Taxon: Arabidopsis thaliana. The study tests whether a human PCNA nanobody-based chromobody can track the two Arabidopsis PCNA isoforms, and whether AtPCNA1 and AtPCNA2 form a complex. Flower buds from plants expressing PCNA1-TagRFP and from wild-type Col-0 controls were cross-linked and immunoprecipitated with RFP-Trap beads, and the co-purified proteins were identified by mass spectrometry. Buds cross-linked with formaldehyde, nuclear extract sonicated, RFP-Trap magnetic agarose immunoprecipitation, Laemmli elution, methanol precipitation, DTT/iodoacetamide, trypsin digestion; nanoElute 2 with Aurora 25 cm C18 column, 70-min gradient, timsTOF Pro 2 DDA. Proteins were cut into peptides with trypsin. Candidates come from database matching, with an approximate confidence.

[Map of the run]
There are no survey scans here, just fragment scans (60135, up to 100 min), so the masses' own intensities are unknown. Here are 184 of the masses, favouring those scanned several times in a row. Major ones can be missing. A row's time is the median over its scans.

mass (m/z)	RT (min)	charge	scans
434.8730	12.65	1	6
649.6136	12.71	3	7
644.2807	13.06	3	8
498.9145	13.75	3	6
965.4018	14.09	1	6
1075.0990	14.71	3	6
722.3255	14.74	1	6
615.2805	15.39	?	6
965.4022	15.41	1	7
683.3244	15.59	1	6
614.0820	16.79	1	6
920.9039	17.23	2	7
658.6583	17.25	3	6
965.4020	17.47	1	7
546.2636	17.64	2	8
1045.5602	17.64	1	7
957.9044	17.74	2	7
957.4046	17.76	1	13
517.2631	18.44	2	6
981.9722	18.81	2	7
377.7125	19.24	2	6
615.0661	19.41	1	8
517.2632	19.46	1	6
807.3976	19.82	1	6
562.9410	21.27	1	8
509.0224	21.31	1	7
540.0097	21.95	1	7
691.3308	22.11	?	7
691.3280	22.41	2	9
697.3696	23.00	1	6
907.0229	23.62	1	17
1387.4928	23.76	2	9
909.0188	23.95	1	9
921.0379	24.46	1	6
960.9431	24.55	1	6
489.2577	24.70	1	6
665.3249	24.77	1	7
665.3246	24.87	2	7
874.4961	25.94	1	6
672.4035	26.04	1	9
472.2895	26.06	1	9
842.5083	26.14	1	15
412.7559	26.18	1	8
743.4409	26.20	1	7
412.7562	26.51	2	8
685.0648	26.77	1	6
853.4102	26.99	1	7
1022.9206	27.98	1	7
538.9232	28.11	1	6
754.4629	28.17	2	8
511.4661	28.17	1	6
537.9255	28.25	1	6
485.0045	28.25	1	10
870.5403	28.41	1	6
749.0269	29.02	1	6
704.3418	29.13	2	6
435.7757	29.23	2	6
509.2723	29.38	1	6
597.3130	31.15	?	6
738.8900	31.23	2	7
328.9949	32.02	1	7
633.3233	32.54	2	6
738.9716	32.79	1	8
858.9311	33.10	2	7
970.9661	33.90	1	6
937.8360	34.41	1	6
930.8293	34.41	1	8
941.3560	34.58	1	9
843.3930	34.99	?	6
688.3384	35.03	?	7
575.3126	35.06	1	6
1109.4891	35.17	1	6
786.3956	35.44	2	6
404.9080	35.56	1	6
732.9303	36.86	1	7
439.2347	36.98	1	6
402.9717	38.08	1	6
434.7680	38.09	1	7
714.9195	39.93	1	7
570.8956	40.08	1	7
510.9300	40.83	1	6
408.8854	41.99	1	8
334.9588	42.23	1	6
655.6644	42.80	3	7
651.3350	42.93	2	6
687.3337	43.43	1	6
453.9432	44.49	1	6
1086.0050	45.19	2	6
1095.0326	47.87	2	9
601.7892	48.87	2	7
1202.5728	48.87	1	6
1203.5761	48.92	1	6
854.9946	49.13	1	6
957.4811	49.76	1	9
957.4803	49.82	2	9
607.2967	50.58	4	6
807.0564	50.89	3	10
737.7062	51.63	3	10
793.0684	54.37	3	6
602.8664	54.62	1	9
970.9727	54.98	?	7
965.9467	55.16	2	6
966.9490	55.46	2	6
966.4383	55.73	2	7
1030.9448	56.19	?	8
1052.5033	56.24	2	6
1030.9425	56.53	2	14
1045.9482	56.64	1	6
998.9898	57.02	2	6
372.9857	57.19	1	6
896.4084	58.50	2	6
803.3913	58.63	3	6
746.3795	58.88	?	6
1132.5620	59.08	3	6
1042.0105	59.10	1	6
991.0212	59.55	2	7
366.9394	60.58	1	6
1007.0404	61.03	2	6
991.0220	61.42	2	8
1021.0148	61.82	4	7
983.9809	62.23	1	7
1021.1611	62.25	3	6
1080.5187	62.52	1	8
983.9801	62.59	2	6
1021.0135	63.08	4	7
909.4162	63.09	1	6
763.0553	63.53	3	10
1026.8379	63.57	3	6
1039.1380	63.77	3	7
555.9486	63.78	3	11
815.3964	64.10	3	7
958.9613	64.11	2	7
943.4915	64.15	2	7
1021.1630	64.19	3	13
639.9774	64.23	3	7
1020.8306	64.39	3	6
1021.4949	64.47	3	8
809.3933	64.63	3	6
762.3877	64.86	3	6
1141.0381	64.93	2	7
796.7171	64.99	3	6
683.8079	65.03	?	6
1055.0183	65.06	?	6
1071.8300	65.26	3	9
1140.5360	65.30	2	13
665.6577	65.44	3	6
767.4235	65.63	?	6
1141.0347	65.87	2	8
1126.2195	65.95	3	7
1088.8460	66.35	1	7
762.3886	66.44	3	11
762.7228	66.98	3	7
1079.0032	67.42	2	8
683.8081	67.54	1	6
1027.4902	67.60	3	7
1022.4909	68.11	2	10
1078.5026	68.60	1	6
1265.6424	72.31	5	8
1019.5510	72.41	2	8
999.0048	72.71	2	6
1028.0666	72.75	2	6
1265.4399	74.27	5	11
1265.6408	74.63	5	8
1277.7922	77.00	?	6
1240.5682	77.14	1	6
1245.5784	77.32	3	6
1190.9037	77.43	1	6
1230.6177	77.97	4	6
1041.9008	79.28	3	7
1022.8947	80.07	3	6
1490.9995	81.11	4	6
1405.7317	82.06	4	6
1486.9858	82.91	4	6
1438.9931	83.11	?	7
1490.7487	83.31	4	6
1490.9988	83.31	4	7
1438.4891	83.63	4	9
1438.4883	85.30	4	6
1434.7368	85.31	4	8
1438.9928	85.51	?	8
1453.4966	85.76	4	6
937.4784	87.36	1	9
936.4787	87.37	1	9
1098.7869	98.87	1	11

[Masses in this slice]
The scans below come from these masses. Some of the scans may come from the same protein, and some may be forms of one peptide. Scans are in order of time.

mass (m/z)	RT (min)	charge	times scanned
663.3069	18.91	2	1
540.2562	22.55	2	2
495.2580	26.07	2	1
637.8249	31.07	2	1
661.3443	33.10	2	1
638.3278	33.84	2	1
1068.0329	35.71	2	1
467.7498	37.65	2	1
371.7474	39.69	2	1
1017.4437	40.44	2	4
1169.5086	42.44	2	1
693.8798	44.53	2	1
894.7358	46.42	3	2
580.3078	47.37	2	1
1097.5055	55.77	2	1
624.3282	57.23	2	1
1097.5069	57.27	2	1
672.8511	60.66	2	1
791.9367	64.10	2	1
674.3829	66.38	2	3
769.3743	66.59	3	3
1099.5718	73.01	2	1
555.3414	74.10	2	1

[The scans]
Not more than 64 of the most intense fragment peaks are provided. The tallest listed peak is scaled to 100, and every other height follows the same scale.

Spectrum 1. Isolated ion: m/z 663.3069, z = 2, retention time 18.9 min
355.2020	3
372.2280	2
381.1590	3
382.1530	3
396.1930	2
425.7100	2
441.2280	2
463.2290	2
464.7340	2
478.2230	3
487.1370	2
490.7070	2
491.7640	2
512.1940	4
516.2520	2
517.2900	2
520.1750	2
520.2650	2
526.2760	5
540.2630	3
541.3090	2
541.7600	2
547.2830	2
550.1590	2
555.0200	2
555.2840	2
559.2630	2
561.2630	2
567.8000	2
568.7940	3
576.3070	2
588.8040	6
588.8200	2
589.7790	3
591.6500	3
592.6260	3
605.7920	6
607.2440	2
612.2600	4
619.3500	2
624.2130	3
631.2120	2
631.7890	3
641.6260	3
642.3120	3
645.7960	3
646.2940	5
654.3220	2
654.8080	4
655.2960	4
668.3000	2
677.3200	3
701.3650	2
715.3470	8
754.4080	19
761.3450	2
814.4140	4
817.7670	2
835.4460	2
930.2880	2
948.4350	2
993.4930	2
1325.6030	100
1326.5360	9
Peptide: DAGHMVPMDQPK
Estimated probability: 0.90
Source protein: Serine carboxypeptidase-like 48 (SCPL48, Q56WF8) (or a close relative)
Fragment matches:
355.2020 → y3-NH3
372.2280 → y3
381.1590 → b4
512.1940 → b5
541.7600 → y9++
561.2630 → y10-H2O++
605.7920 → y11++
715.3470 → y6
814.4140 → y7
1325.6030 → p

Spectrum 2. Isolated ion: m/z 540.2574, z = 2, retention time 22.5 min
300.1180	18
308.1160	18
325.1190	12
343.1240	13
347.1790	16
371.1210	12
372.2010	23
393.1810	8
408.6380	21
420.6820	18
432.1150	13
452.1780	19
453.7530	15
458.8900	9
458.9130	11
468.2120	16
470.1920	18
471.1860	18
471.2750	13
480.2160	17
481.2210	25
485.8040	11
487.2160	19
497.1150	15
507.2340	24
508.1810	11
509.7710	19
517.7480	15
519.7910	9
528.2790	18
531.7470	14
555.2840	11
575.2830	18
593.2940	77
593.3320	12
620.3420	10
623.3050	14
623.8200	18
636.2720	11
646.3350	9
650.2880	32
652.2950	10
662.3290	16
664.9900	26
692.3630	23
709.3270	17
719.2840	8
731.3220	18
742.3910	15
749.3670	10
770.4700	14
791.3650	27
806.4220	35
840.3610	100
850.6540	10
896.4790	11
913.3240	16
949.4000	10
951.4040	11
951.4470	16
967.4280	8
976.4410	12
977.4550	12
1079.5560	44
Peptide: SGENVISDMK
Estimated probability: 0.99
Source protein: Pentatricopeptide repeat-containing protein At2g18940, chloroplastic (At2g18940, O64624)
Fragment matches:
371.1210 → b4-NH3
393.1810 → y3
470.1920 → b5-NH3
480.2160 → y4
487.2160 → b5
531.7470 → p-NH3++
575.2830 → y5-H2O
593.2940 → y5
692.3630 → y6
806.4220 → y7

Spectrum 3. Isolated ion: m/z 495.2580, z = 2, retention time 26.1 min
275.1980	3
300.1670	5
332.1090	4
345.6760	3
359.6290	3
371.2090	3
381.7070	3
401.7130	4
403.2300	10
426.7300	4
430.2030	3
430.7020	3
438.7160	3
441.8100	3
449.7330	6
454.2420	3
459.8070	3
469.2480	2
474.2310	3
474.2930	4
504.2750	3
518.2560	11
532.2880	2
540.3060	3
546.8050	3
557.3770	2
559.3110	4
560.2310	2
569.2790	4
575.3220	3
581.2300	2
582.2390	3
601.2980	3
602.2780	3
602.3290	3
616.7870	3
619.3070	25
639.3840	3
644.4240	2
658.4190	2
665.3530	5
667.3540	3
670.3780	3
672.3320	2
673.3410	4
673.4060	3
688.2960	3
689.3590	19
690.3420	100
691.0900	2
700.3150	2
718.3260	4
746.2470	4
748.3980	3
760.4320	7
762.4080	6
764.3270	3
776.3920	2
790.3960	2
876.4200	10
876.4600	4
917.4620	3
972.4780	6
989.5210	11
Peptide: LWATN[Deamidated]EVR
Estimated probability: 0.99
Source protein: Large ribosomal subunit protein eL20y (RPL18AB, P51418)
Fragment matches:
300.1670 → b2
345.6760 → y6++
371.2090 → b3
403.2300 → y3
430.2030 → y7-NH3++
430.7020 → y7-NH3++ M+1
438.7160 → y7++
454.2420 → b4-H2O
518.2560 → y4
569.2790 → b5-H2O
601.2980 → y5-H2O
602.2780 → y5-NH3
619.3070 → y5
672.3320 → y6-H2O
690.3420 → y6
876.4200 → y7

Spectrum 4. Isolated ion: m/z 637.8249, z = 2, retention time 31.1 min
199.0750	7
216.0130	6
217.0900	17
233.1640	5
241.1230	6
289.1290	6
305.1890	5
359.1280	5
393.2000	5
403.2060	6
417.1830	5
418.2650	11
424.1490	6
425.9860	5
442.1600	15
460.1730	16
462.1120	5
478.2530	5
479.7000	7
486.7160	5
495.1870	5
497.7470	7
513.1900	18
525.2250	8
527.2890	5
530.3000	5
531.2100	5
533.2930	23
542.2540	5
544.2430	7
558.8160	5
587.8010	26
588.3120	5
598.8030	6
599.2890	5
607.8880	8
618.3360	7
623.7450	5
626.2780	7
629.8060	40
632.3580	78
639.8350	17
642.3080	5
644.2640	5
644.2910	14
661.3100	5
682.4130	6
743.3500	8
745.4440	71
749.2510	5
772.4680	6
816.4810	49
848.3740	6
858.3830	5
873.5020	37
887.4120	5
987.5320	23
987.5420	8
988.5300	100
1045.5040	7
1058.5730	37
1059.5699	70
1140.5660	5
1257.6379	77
Peptide: TDANGALVDISAK
Estimated probability: 0.90
Source protein: Small ribosomal subunit protein bS1c (RPS1, Q93VC7)
Fragment matches:
418.2650 → y4
442.1600 → b5-NH3
513.1900 → b6-NH3
533.2930 → y5
626.2780 → b7-NH3
632.3580 → y6
745.4440 → y7
816.4810 → y8
873.5020 → y9
987.5420 → y10
1058.5730 → y11

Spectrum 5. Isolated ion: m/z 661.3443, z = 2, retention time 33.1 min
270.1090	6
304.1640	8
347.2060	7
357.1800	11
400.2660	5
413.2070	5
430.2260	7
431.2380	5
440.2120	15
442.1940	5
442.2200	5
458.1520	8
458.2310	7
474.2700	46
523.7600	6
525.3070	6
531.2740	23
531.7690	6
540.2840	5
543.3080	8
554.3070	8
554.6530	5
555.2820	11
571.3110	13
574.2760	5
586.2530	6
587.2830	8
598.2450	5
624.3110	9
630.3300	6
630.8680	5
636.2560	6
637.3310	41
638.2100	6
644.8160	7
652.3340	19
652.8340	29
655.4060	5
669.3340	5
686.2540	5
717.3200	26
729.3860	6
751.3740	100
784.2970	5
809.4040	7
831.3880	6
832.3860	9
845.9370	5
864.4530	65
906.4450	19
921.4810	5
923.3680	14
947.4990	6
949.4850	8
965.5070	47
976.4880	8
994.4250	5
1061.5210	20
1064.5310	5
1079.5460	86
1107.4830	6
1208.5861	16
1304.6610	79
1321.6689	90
Peptide: LENTLNYGLER
Estimated probability: 0.99
Source protein: Coatomer subunit beta'-2 (At1g52360, Q9C827) (or a close relative)
Fragment matches:
304.1640 → y2
357.1800 → b3
440.2120 → b4-H2O
458.2310 → b4
474.2700 → y4
531.2740 → y9-H2O++
531.7690 → y9-NH3++
540.2840 → y9++
571.3110 → b5
637.3310 → y5
652.3340 → p-H2O++
652.8340 → p-NH3++
751.3740 → y6
831.3880 → b7-NH3
864.4530 → y7
947.4990 → y8-H2O
965.5070 → y8
1061.5210 → y9-H2O
1079.5460 → y9
1208.5861 → y10

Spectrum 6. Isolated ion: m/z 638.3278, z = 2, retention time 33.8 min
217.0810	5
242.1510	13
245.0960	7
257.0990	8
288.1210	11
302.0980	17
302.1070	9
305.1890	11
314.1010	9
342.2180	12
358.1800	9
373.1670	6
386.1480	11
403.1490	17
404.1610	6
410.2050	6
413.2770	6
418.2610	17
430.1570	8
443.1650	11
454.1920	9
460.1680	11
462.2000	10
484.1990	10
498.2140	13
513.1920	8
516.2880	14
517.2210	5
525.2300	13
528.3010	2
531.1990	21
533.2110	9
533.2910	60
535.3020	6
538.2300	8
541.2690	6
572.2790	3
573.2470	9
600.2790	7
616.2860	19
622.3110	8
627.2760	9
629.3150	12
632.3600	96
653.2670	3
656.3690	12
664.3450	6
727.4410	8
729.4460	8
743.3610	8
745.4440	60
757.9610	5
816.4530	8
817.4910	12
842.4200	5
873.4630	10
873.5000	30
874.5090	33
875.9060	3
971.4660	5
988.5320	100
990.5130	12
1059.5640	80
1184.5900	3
Relative to scan 4, this peptide measures about 1.01 Da heavier. The peaks in common include that scan's y4, y5, y6, y7 and y9. Moved by the same mass: scan 4's y10 to 988.5320, y11 to 1059.5640.
Peptide: TDAN[Deamidated]GALVDISAK
Estimated probability: 0.99
Source protein: Small ribosomal subunit protein bS1c (RPS1, Q93VC7)
Fragment matches:
217.0810 → b2
242.1510 → GAL internal
288.1210 → b3
302.0980 → DAN[Deamidated] internal
403.1490 → b4
418.2610 → y4
460.1680 → b5
513.1920 → b6-H2O
531.1990 → b6
533.2910 → y5
629.3150 → p-H2O++
632.3600 → y6
727.4410 → y7-H2O
743.3610 → b8
745.4440 → y7
873.5000 → y9
874.5090 → y9 M+1
971.4660 → b10
988.5320 → y10
1059.5640 → y11

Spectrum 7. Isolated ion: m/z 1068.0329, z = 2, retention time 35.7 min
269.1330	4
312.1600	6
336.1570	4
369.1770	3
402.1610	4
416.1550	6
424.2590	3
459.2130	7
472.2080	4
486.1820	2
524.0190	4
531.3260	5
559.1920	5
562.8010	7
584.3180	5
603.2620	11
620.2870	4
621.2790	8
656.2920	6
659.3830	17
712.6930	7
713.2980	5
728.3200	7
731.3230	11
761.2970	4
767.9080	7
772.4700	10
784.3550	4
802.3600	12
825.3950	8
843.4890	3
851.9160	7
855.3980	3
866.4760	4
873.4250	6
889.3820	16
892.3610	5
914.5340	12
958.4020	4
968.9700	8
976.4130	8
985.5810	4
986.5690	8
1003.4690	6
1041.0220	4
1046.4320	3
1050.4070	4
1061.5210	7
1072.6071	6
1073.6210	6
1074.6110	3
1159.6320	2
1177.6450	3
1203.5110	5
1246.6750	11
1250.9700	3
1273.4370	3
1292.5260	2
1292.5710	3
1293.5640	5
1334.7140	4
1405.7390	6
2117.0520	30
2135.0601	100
Peptide: VTEEGSQASSSSAAAIQGLSVR
Estimated probability: 0.99
Source protein: Eukaryotic translation initiation factor 3 subunit M (F14P3.15, Q8W4A0)
Fragment matches:
312.1600 → b3-H2O
402.1610 → EGSQ internal
459.2130 → b4
531.3260 → y5
603.2620 → b6
659.3830 → y6
713.2980 → b7-H2O
731.3230 → b7
772.4700 → y7
784.3550 → b8-H2O
802.3600 → b8
843.4890 → y8
889.3820 → b9
914.5340 → y9
958.4020 → b10-H2O
976.4130 → b10
985.5810 → y10
1046.4320 → b11-NH3
1072.6071 → y11
1159.6320 → y12
1203.5110 → b13-H2O
1246.6750 → y13
1292.5710 → b14
1293.5640 → b14 M+1
2135.0601 → p

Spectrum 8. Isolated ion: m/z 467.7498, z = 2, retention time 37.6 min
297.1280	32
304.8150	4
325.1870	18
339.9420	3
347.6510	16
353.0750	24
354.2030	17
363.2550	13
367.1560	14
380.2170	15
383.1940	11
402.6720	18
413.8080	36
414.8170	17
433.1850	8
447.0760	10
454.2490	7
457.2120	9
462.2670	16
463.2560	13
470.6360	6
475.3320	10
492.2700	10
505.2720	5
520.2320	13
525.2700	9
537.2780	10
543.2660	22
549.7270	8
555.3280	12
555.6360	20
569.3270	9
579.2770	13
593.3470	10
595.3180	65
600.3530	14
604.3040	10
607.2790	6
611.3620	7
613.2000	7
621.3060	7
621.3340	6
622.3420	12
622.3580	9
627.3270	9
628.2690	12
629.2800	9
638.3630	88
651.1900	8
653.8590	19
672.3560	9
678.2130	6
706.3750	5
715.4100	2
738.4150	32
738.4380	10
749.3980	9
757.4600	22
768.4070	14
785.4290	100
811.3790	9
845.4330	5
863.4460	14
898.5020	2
Peptide: ANKPNLFM
Estimated probability: 0.90
Source protein: Large ribosomal subunit protein eL20y (RPL18AB, P51418) (or a close relative)
Fragment matches:
297.1280 → y2
325.1870 → PNL internal
525.2700 → b5
621.3060 → y5
621.3340 → b6-NH3
638.3630 → b6
749.3980 → y6
768.4070 → b7-NH3
785.4290 → b7
863.4460 → y7

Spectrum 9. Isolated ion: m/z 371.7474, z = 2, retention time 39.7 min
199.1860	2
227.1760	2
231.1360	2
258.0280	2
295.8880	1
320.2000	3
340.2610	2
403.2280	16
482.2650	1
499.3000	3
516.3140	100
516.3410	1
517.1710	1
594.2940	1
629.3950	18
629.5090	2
Peptide: LLLANAK
Estimated probability: 0.90
Source protein: Enhancer of mRNA-decapping protein 4 (VCS, Q9LTT8)
Fragment matches:
227.1760 → b2
340.2610 → b3
403.2280 → y4
516.3140 → y5
629.3950 → y6

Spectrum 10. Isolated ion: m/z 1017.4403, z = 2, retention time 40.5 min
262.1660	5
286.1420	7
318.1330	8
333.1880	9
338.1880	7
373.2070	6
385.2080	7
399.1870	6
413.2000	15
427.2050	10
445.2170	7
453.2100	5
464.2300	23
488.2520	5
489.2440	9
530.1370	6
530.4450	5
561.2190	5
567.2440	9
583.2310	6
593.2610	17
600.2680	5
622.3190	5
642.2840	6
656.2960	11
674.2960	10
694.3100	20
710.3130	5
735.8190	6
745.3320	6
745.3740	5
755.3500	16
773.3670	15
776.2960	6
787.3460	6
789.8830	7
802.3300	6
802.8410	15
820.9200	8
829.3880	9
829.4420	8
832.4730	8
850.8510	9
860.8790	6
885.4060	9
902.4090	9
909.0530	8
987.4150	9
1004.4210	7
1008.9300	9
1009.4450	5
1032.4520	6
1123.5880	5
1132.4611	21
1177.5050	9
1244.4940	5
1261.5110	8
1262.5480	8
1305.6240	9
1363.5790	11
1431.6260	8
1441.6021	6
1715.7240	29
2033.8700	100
Peptide: DTTLN[Deamidated]GAVEQM[Oxidation]YTEMASR
Estimated probability: 0.95
Source protein: Large ribosomal subunit protein eL20y (RPL18AB, P51418) (or a close relative)
Fragment matches:
286.1420 → LN[Deamidated]G internal
318.1330 → b3
333.1880 → y3
413.2000 → b4-H2O
464.2300 → y4
593.2610 → y5
656.2960 → b7-H2O
674.2960 → b7
694.3100 → y6
735.8190 → y13-H2O++
745.3740 → a8
755.3500 → b8-H2O
773.3670 → b8
802.3300 → y14++
902.4090 → b9
1004.4210 → y8
1008.9300 → p-NH3++
1132.4611 → y9
1177.5050 → b11
1244.4940 → y10-NH3
1261.5110 → y10
1431.6260 → y12
1441.6021 → b13
2033.8700 → p

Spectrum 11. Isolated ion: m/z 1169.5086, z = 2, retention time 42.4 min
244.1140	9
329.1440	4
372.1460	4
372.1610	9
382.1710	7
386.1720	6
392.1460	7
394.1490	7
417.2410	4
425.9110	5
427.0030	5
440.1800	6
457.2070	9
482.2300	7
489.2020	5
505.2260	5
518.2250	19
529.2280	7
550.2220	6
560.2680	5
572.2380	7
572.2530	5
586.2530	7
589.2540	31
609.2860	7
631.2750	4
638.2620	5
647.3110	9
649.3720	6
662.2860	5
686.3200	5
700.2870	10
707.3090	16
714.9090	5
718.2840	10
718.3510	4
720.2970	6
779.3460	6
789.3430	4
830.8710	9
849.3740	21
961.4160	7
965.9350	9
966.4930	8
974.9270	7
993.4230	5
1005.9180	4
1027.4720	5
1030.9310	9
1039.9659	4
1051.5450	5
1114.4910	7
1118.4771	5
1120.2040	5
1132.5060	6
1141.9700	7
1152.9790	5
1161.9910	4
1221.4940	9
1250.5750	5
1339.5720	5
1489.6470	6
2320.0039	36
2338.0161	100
Peptide: FDELMAAANEEKEAAEAQEQN
Estimated probability: 0.90
Source protein: Alba DNA/RNA-binding protein (IRP5, Q9LP53)
Fragment matches:
329.1440 → EAQ internal
372.1460 → y3-H2O
392.1460 → b3
489.2020 → DELM internal
505.2260 → b4
518.2250 → y4
572.2380 → y5-NH3
589.2540 → y5
700.2870 → y6-H2O
707.3090 → b6
789.3430 → y7
849.3740 → b8
965.9350 → b18-H2O++
974.9270 → b18++
1030.9310 → b19-NH3++
1221.4940 → b11
1489.6470 → y13
2338.0161 → p

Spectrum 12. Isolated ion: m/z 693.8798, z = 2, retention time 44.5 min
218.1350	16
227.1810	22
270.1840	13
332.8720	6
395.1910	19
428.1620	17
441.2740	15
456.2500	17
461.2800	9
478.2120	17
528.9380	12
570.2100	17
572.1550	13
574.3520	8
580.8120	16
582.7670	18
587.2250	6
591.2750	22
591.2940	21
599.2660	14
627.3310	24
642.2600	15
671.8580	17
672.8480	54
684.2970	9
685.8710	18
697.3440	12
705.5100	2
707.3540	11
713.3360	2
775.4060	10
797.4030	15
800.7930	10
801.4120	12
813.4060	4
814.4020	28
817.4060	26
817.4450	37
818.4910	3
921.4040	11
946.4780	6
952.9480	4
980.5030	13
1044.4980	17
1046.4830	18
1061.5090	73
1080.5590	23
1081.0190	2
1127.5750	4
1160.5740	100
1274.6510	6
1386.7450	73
Peptide: ILVDENEILNSK
Estimated probability: 0.99
Source protein: Interactor of constitutive active ROPs 2, chloroplastic (ICR2, Q9ZQC5)
Fragment matches:
441.2740 → b4
461.2800 → y4
574.3520 → y5
813.4060 → b7
817.4450 → y7
946.4780 → y8
1044.4980 → y9-NH3
1061.5090 → y9
1160.5740 → y10
1386.7450 → p

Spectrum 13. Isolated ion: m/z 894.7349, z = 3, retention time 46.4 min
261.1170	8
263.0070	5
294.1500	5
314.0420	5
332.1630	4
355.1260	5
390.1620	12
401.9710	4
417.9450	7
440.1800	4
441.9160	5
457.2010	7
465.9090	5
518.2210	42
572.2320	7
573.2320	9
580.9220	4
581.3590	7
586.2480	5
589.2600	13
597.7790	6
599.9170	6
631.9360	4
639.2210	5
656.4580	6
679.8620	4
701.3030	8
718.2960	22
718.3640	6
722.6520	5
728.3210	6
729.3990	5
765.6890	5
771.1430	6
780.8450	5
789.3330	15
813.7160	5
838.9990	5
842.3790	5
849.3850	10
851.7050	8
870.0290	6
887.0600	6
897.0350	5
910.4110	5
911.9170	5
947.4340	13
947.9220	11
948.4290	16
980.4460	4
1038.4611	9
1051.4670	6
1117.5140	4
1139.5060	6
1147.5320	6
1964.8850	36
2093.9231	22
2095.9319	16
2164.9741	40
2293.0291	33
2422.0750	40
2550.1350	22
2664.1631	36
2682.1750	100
Against scan 11, this peptide measures about 344.18 Da heavier. The peaks in common include that scan's y4, y5 and y7. Shifted by that mass: that scan's b6 to 1051.4670 (b9 here).
Peptide: SEKFDELMAAANEEKEAAEAQEQN
Estimated probability: 0.99
Source protein: Alba DNA/RNA-binding protein (IRP5, Q9LP53)
Fragment matches:
261.1170 → y2
390.1620 → y3
457.2010 → AQEQ internal
518.2210 → y4
572.2320 → y5-NH3
589.2600 → y5
718.2960 → y6
780.8450 → y14++
789.3330 → y7
842.3790 → y8-H2O
849.3850 → b7
911.9170 → b16++
947.4340 → b17++
980.4460 → b8
1038.4611 → y19++
1051.4670 → b9
1117.5140 → y10
1964.8850 → b18
2093.9231 → b19
2164.9741 → b20
2293.0291 → b21
2422.0750 → b22
2550.1350 → b23
2682.1750 → p

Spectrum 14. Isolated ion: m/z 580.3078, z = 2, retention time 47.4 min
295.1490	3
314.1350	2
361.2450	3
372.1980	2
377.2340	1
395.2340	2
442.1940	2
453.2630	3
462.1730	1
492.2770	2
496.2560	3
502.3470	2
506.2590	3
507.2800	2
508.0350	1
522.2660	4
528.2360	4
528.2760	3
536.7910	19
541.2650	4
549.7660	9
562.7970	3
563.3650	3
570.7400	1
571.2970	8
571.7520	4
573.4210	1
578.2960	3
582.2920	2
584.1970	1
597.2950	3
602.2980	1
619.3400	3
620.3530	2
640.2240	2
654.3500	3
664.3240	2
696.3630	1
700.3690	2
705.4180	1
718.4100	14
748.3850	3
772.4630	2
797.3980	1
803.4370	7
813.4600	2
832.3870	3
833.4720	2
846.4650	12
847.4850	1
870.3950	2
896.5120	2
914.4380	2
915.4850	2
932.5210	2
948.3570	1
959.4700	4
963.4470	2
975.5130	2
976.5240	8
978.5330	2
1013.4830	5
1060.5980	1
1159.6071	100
Peptide: SPEQVLEMVK
Estimated probability: 0.99
Source protein: Eukaryotic translation initiation factor 3 subunit M (F14P3.15, Q8W4A0)
Fragment matches:
314.1350 → b3
442.1940 → b4
506.2590 → y4
528.2760 → y9-NH3++
536.7910 → y9++
541.2650 → b5
571.2970 → p-H2O++
619.3400 → y5
654.3500 → b6
718.4100 → y6
846.4650 → y7
914.4380 → b8
975.5130 → y8
1013.4830 → b9
1159.6071 → p

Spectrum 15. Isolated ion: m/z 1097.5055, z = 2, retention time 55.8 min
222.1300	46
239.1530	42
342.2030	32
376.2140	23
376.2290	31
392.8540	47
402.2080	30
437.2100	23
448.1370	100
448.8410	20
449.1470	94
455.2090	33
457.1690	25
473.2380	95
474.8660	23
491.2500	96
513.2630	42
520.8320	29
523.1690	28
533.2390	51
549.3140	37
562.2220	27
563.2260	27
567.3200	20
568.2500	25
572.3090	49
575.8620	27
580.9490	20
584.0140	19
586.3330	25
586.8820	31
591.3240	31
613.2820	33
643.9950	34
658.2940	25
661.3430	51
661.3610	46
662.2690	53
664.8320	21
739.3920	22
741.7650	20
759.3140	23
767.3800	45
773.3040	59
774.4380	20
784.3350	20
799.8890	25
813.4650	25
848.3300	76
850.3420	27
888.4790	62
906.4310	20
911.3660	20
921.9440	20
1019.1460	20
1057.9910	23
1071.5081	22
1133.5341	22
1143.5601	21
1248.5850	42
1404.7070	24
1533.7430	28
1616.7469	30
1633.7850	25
Peptide: [Acetyl]-M[Oxidation]EEITEGVNNMNLAVDTQK
Estimated probability: 0.99
Source protein: Alba DNA/RNA-binding protein (IRP5, Q9LP53)
Fragment matches:
376.2140 → y3
448.1370 → b3
473.2380 → y4-H2O
491.2500 → y4
572.3090 → y5-H2O
661.3430 → y6
662.2690 → b5
664.8320 → y12-H2O++
773.3040 → b6-H2O
774.4380 → y7
784.3350 → b7-CH4SO
848.3300 → b7
888.4790 → y8
1616.7469 → y15-NH3
1633.7850 → y15

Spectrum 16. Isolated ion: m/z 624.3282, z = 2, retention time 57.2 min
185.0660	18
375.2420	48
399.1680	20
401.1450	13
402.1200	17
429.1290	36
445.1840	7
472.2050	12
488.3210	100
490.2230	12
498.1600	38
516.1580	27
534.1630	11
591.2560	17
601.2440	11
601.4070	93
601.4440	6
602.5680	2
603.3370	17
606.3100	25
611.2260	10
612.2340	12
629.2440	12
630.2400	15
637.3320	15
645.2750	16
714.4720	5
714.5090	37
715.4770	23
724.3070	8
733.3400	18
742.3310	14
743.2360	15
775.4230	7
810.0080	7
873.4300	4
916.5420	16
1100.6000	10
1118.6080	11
Peptide: ESDDSLLLSLR
Estimated probability: 0.99
Source protein: Small ribosomal subunit protein bS1c (RPS1, Q93VC7)
Fragment matches:
375.2420 → y3
429.1290 → b4-H2O
488.3210 → y4
516.1580 → b5-H2O
534.1630 → b5
601.4070 → y5
629.2440 → b6-H2O
742.3310 → b7-H2O
873.4300 → b8
916.5420 → y8
1100.6000 → y10-H2O
1118.6080 → y10

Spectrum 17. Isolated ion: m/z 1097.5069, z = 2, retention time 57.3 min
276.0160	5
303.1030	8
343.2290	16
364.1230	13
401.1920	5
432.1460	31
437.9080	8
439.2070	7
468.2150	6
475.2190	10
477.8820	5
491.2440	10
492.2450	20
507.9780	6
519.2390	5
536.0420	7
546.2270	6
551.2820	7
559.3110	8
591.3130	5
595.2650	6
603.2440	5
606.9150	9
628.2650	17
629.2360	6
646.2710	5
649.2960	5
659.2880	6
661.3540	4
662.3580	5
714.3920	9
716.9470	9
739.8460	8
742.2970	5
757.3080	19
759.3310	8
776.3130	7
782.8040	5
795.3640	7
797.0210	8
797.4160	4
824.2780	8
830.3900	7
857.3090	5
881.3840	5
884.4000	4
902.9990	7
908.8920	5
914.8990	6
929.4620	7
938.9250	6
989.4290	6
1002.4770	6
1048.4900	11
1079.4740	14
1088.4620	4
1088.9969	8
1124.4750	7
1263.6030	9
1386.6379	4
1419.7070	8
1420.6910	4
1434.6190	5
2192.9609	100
Peptide: [Acetyl]-MEEITEGVNNM[Oxidation]NLAVDTQK
Estimated probability: 0.90
Source protein: Alba DNA/RNA-binding protein (IRP5, Q9LP53)
Fragment matches:
303.1030 → b2
432.1460 → b3
491.2440 → y4
628.2650 → b5-H2O
646.2710 → b5
661.3540 → y6
757.3080 → b6-H2O
1002.4770 → y18-NH3++
1088.9969 → p-NH3++
1263.6030 → y11
1419.7070 → y13

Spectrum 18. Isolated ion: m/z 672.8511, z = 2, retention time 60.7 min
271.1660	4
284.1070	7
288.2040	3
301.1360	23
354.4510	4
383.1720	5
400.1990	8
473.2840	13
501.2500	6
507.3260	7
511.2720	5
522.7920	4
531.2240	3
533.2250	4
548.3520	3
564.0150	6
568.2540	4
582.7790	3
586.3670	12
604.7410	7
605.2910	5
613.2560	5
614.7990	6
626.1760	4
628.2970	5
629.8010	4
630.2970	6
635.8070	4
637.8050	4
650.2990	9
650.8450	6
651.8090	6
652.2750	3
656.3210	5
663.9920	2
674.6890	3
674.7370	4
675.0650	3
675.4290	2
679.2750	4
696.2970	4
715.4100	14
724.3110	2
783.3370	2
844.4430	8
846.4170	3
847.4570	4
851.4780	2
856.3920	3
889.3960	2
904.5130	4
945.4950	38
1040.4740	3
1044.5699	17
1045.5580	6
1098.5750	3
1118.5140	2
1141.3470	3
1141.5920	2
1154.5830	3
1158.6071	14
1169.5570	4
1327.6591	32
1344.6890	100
Peptide: WNVTEEINALR
Estimated probability: 0.99
Source protein: 16S rRNA processing protein RimM family (C24_LOCUS24707, A0A5S9YCN4)
Fragment matches:
284.1070 → b2-NH3
288.2040 → y2
383.1720 → b3-NH3
400.1990 → b3
473.2840 → y4
501.2500 → b4
522.7920 → y9++
586.3670 → y5
613.2560 → b5-NH3
630.2970 → b5
715.4100 → y6
844.4430 → y7
945.4950 → y8
1040.4740 → b9-NH3
1044.5699 → y9
1141.5920 → y10-NH3
1158.6071 → y10
1344.6890 → p

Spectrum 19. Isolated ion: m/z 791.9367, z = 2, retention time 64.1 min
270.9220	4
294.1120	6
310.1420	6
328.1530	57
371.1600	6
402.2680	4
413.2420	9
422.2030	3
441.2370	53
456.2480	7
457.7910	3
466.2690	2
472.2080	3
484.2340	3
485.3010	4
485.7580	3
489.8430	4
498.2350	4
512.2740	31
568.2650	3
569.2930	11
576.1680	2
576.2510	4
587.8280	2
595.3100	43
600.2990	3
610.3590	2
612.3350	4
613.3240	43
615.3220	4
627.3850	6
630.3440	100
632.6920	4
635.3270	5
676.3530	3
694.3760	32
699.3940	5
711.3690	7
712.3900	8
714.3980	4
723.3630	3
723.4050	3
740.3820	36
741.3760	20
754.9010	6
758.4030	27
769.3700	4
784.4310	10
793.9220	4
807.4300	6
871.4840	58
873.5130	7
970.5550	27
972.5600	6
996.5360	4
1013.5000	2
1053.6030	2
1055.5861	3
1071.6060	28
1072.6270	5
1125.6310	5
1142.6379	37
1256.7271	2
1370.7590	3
Peptide: [Delta:H(2)C(2)]-VSDIATVLQPGDTLK
Estimated probability: 0.90
Source protein: Small ribosomal subunit protein bS1c (RPS1, Q93VC7)
Fragment matches:
310.1420 → b3-H2O
328.1530 → b3
371.1600 → PGDT internal
413.2420 → a4
441.2370 → b4
512.2740 → b5
595.3100 → b6-H2O
612.3350 → y6-H2O
613.3240 → b6
630.3440 → y6
694.3760 → b7-H2O
712.3900 → b7
740.3820 → y7-H2O
741.3760 → y7-NH3
758.4030 → y7
871.4840 → y8
970.5550 → y9
1053.6030 → y10-H2O
1071.6060 → y10
1125.6310 → y11-NH3
1142.6379 → y11
1370.7590 → y13

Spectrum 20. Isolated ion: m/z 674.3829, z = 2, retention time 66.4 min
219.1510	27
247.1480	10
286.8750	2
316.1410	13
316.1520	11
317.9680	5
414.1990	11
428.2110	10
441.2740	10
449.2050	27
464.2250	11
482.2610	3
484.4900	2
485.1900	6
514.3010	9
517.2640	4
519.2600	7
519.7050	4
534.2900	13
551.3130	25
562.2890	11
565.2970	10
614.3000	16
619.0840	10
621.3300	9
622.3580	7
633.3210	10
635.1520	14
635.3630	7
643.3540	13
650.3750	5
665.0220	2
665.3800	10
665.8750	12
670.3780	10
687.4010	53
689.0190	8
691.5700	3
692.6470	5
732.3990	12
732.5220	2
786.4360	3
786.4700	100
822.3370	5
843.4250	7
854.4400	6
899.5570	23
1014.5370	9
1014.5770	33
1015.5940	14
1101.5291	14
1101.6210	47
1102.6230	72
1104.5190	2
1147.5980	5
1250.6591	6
Peptide: VFSDIVAEGLGIK
Estimated probability: 0.99
Source protein: GDSL esterase/lipase EXL4 (EXL4, Q0WUV7)
Fragment matches:
219.1510 → a2
247.1480 → b2
316.1520 → SDI internal
441.2740 → y9-H2O++
449.2050 → b4
534.2900 → a5
551.3130 → y11++
562.2890 → b5
643.3540 → b6-H2O
665.3800 → p-H2O++
665.8750 → p-NH3++
670.3780 → y7-NH3
687.4010 → y7
732.3990 → b7
786.4700 → y8
843.4250 → b8-H2O
899.5570 → y9
1014.5770 → y10
1101.6210 → y11

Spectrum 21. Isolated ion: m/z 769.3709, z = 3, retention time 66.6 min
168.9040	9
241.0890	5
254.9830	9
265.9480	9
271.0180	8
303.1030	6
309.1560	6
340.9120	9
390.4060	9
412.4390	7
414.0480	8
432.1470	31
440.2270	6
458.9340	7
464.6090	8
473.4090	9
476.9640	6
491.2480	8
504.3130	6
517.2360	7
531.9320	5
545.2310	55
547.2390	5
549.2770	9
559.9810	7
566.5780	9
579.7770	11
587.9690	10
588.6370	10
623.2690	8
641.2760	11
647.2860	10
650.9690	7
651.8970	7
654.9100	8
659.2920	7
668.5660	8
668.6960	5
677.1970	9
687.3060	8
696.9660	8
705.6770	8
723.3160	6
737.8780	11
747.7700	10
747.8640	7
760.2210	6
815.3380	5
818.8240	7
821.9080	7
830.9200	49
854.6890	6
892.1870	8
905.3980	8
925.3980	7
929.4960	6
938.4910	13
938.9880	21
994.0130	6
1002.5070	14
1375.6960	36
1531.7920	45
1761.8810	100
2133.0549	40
Compared with scan 17, this peptide measures about 112.09 Da heavier. The peaks in common include scan 17's b2 and b3. Moved by the same mass: scan 17's y11 to 1375.6960 (y12 here), y13 to 1531.7920 (y14 here).
Peptide: [Acetyl]-MEEITEGVNNMNLAVDTQKK
Estimated probability: 0.90
Source protein: Alba DNA/RNA-binding protein (IRP5, Q9LP53)
Fragment matches:
303.1030 → b2
432.1470 → b3
504.3130 → y4
517.2360 → a4
545.2310 → b4
737.8780 → y13++
821.9080 → y15-H2O++
830.9200 → y15++
1002.5070 → y18++
1375.6960 → y12
1531.7920 → y14
1761.8810 → y16
2133.0549 → y19

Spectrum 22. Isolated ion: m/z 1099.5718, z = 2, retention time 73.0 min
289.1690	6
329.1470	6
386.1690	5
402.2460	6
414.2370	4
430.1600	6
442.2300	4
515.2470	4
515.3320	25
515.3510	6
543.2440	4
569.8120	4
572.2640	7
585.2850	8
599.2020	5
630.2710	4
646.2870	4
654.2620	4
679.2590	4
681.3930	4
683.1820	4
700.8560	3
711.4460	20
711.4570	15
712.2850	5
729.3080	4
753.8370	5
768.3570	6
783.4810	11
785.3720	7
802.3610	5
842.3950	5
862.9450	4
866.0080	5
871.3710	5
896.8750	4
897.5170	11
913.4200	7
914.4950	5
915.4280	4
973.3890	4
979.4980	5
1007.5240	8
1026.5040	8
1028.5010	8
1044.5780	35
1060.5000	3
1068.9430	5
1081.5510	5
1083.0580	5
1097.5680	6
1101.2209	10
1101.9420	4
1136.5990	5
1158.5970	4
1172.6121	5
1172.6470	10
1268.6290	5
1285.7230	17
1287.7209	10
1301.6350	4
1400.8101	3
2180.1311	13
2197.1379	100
Peptide: ALGEAQDDILQFDAPVLINR
Estimated probability: 0.99
Source protein: Lipoxygenase 2, chloroplastic (LOX2, P38418)
Fragment matches:
329.1470 → EAQ internal
386.1690 → GEAQ internal
402.2460 → y3
414.2370 → a5
430.1600 → AQDD internal
442.2300 → b5
515.3320 → y4
711.4460 → y6
897.5170 → y8
913.4200 → b9
914.4950 → y16++
1007.5240 → y18++
1026.5040 → b10
1044.5780 → y9
1172.6470 → y10
1285.7230 → y11
1301.6350 → b12

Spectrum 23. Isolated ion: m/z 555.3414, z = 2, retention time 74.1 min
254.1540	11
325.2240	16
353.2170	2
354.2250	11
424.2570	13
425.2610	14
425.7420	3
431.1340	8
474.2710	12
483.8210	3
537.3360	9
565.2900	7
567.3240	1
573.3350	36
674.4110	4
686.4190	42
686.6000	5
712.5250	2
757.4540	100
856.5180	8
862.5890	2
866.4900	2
Peptide: [Delta:H(2)C(2)]-GGLVALVEGLR
Estimated probability: 0.80
Source protein: Small ribosomal subunit protein bS1c (RPS1, Q93VC7), if the peptide is right
Fragment matches:
254.1540 → b3
325.2240 → a4
353.2170 → b4
424.2570 → b5
474.2710 → y4
537.3360 → b6
573.3350 → y5
686.4190 → y6
757.4540 → y7
856.5180 → y8

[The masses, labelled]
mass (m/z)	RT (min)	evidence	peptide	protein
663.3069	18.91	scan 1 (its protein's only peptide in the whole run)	DAGHMVPMDQPK	SCPL48 (or a close relative) (rests on one peptide)
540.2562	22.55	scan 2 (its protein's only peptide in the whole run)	SGENVISDMK	At2g18940 (rests on one peptide)
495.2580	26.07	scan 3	LWATN[Deamidated]EVR	RPL18AB
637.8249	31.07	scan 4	TDANGALVDISAK	RPS1
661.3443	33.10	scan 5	LENTLNYGLER	At1g52360 (or a close relative)
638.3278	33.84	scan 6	TDAN[Deamidated]GALVDISAK	RPS1
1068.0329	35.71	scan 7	VTEEGSQASSSSAAAIQGLSVR	F14P3.15
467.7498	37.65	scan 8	ANKPNLFM	RPL18AB (or a close relative)
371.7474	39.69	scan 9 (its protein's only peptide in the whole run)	LLLANAK	VCS (rests on one peptide)
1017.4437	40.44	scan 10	DTTLN[Deamidated]GAVEQM[Oxidation]YTEMASR	RPL18AB (or a close relative)
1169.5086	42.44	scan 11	FDELMAAANEEKEAAEAQEQN	IRP5
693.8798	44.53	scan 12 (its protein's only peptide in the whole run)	ILVDENEILNSK	ICR2 (rests on one peptide)
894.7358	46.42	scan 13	SEKFDELMAAANEEKEAAEAQEQN	IRP5
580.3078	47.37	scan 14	SPEQVLEMVK	F14P3.15
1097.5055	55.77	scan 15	[Acetyl]-M[Oxidation]EEITEGVNNMNLAVDTQK	IRP5
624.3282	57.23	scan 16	ESDDSLLLSLR	RPS1
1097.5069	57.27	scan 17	[Acetyl]-MEEITEGVNNM[Oxidation]NLAVDTQK	IRP5
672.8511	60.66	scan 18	WNVTEEINALR	16S rRNA processing protein RimM family (A0A5S9YCN4)
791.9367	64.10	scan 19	[Delta:H(2)C(2)]-VSDIATVLQPGDTLK	RPS1
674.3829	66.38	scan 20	VFSDIVAEGLGIK	EXL4
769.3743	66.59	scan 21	[Acetyl]-MEEITEGVNNMNLAVDTQKK	IRP5
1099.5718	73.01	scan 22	ALGEAQDDILQFDAPVLINR	LOX2
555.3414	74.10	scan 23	[Delta:H(2)C(2)]-GGLVALVEGLR (uncertain)	RPS1, if the peptide is right

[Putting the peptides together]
- Scans 3, 8 and 10: 3 peptides of Large ribosomal subunit protein eL20y (RPL18AB, P51418). These scans cover residues 31-38, 98-115 and 171-178 of its 178 residues. 2 of the peptides could also come from a close relative.
- Scans 4, 6, 16 and 19: 3 peptides of Small ribosomal subunit protein bS1c (RPS1, Q93VC7). These scans cover residues 109-121, 159-169 and 300-314 of its 416 residues. Scan 23 may belong here too.
- Scans 7 and 14: 2 peptides of Eukaryotic translation initiation factor 3 subunit M (F14P3.15, Q8W4A0). These scans cover residues 92-101 and 396-417 of its 417 residues.
- Scans 11, 13, 15, 17 and 21: 4 peptides of Alba DNA/RNA-binding protein (IRP5, Q9LP53). These scans cover residues 1-20 and 107-130 of its 130 residues.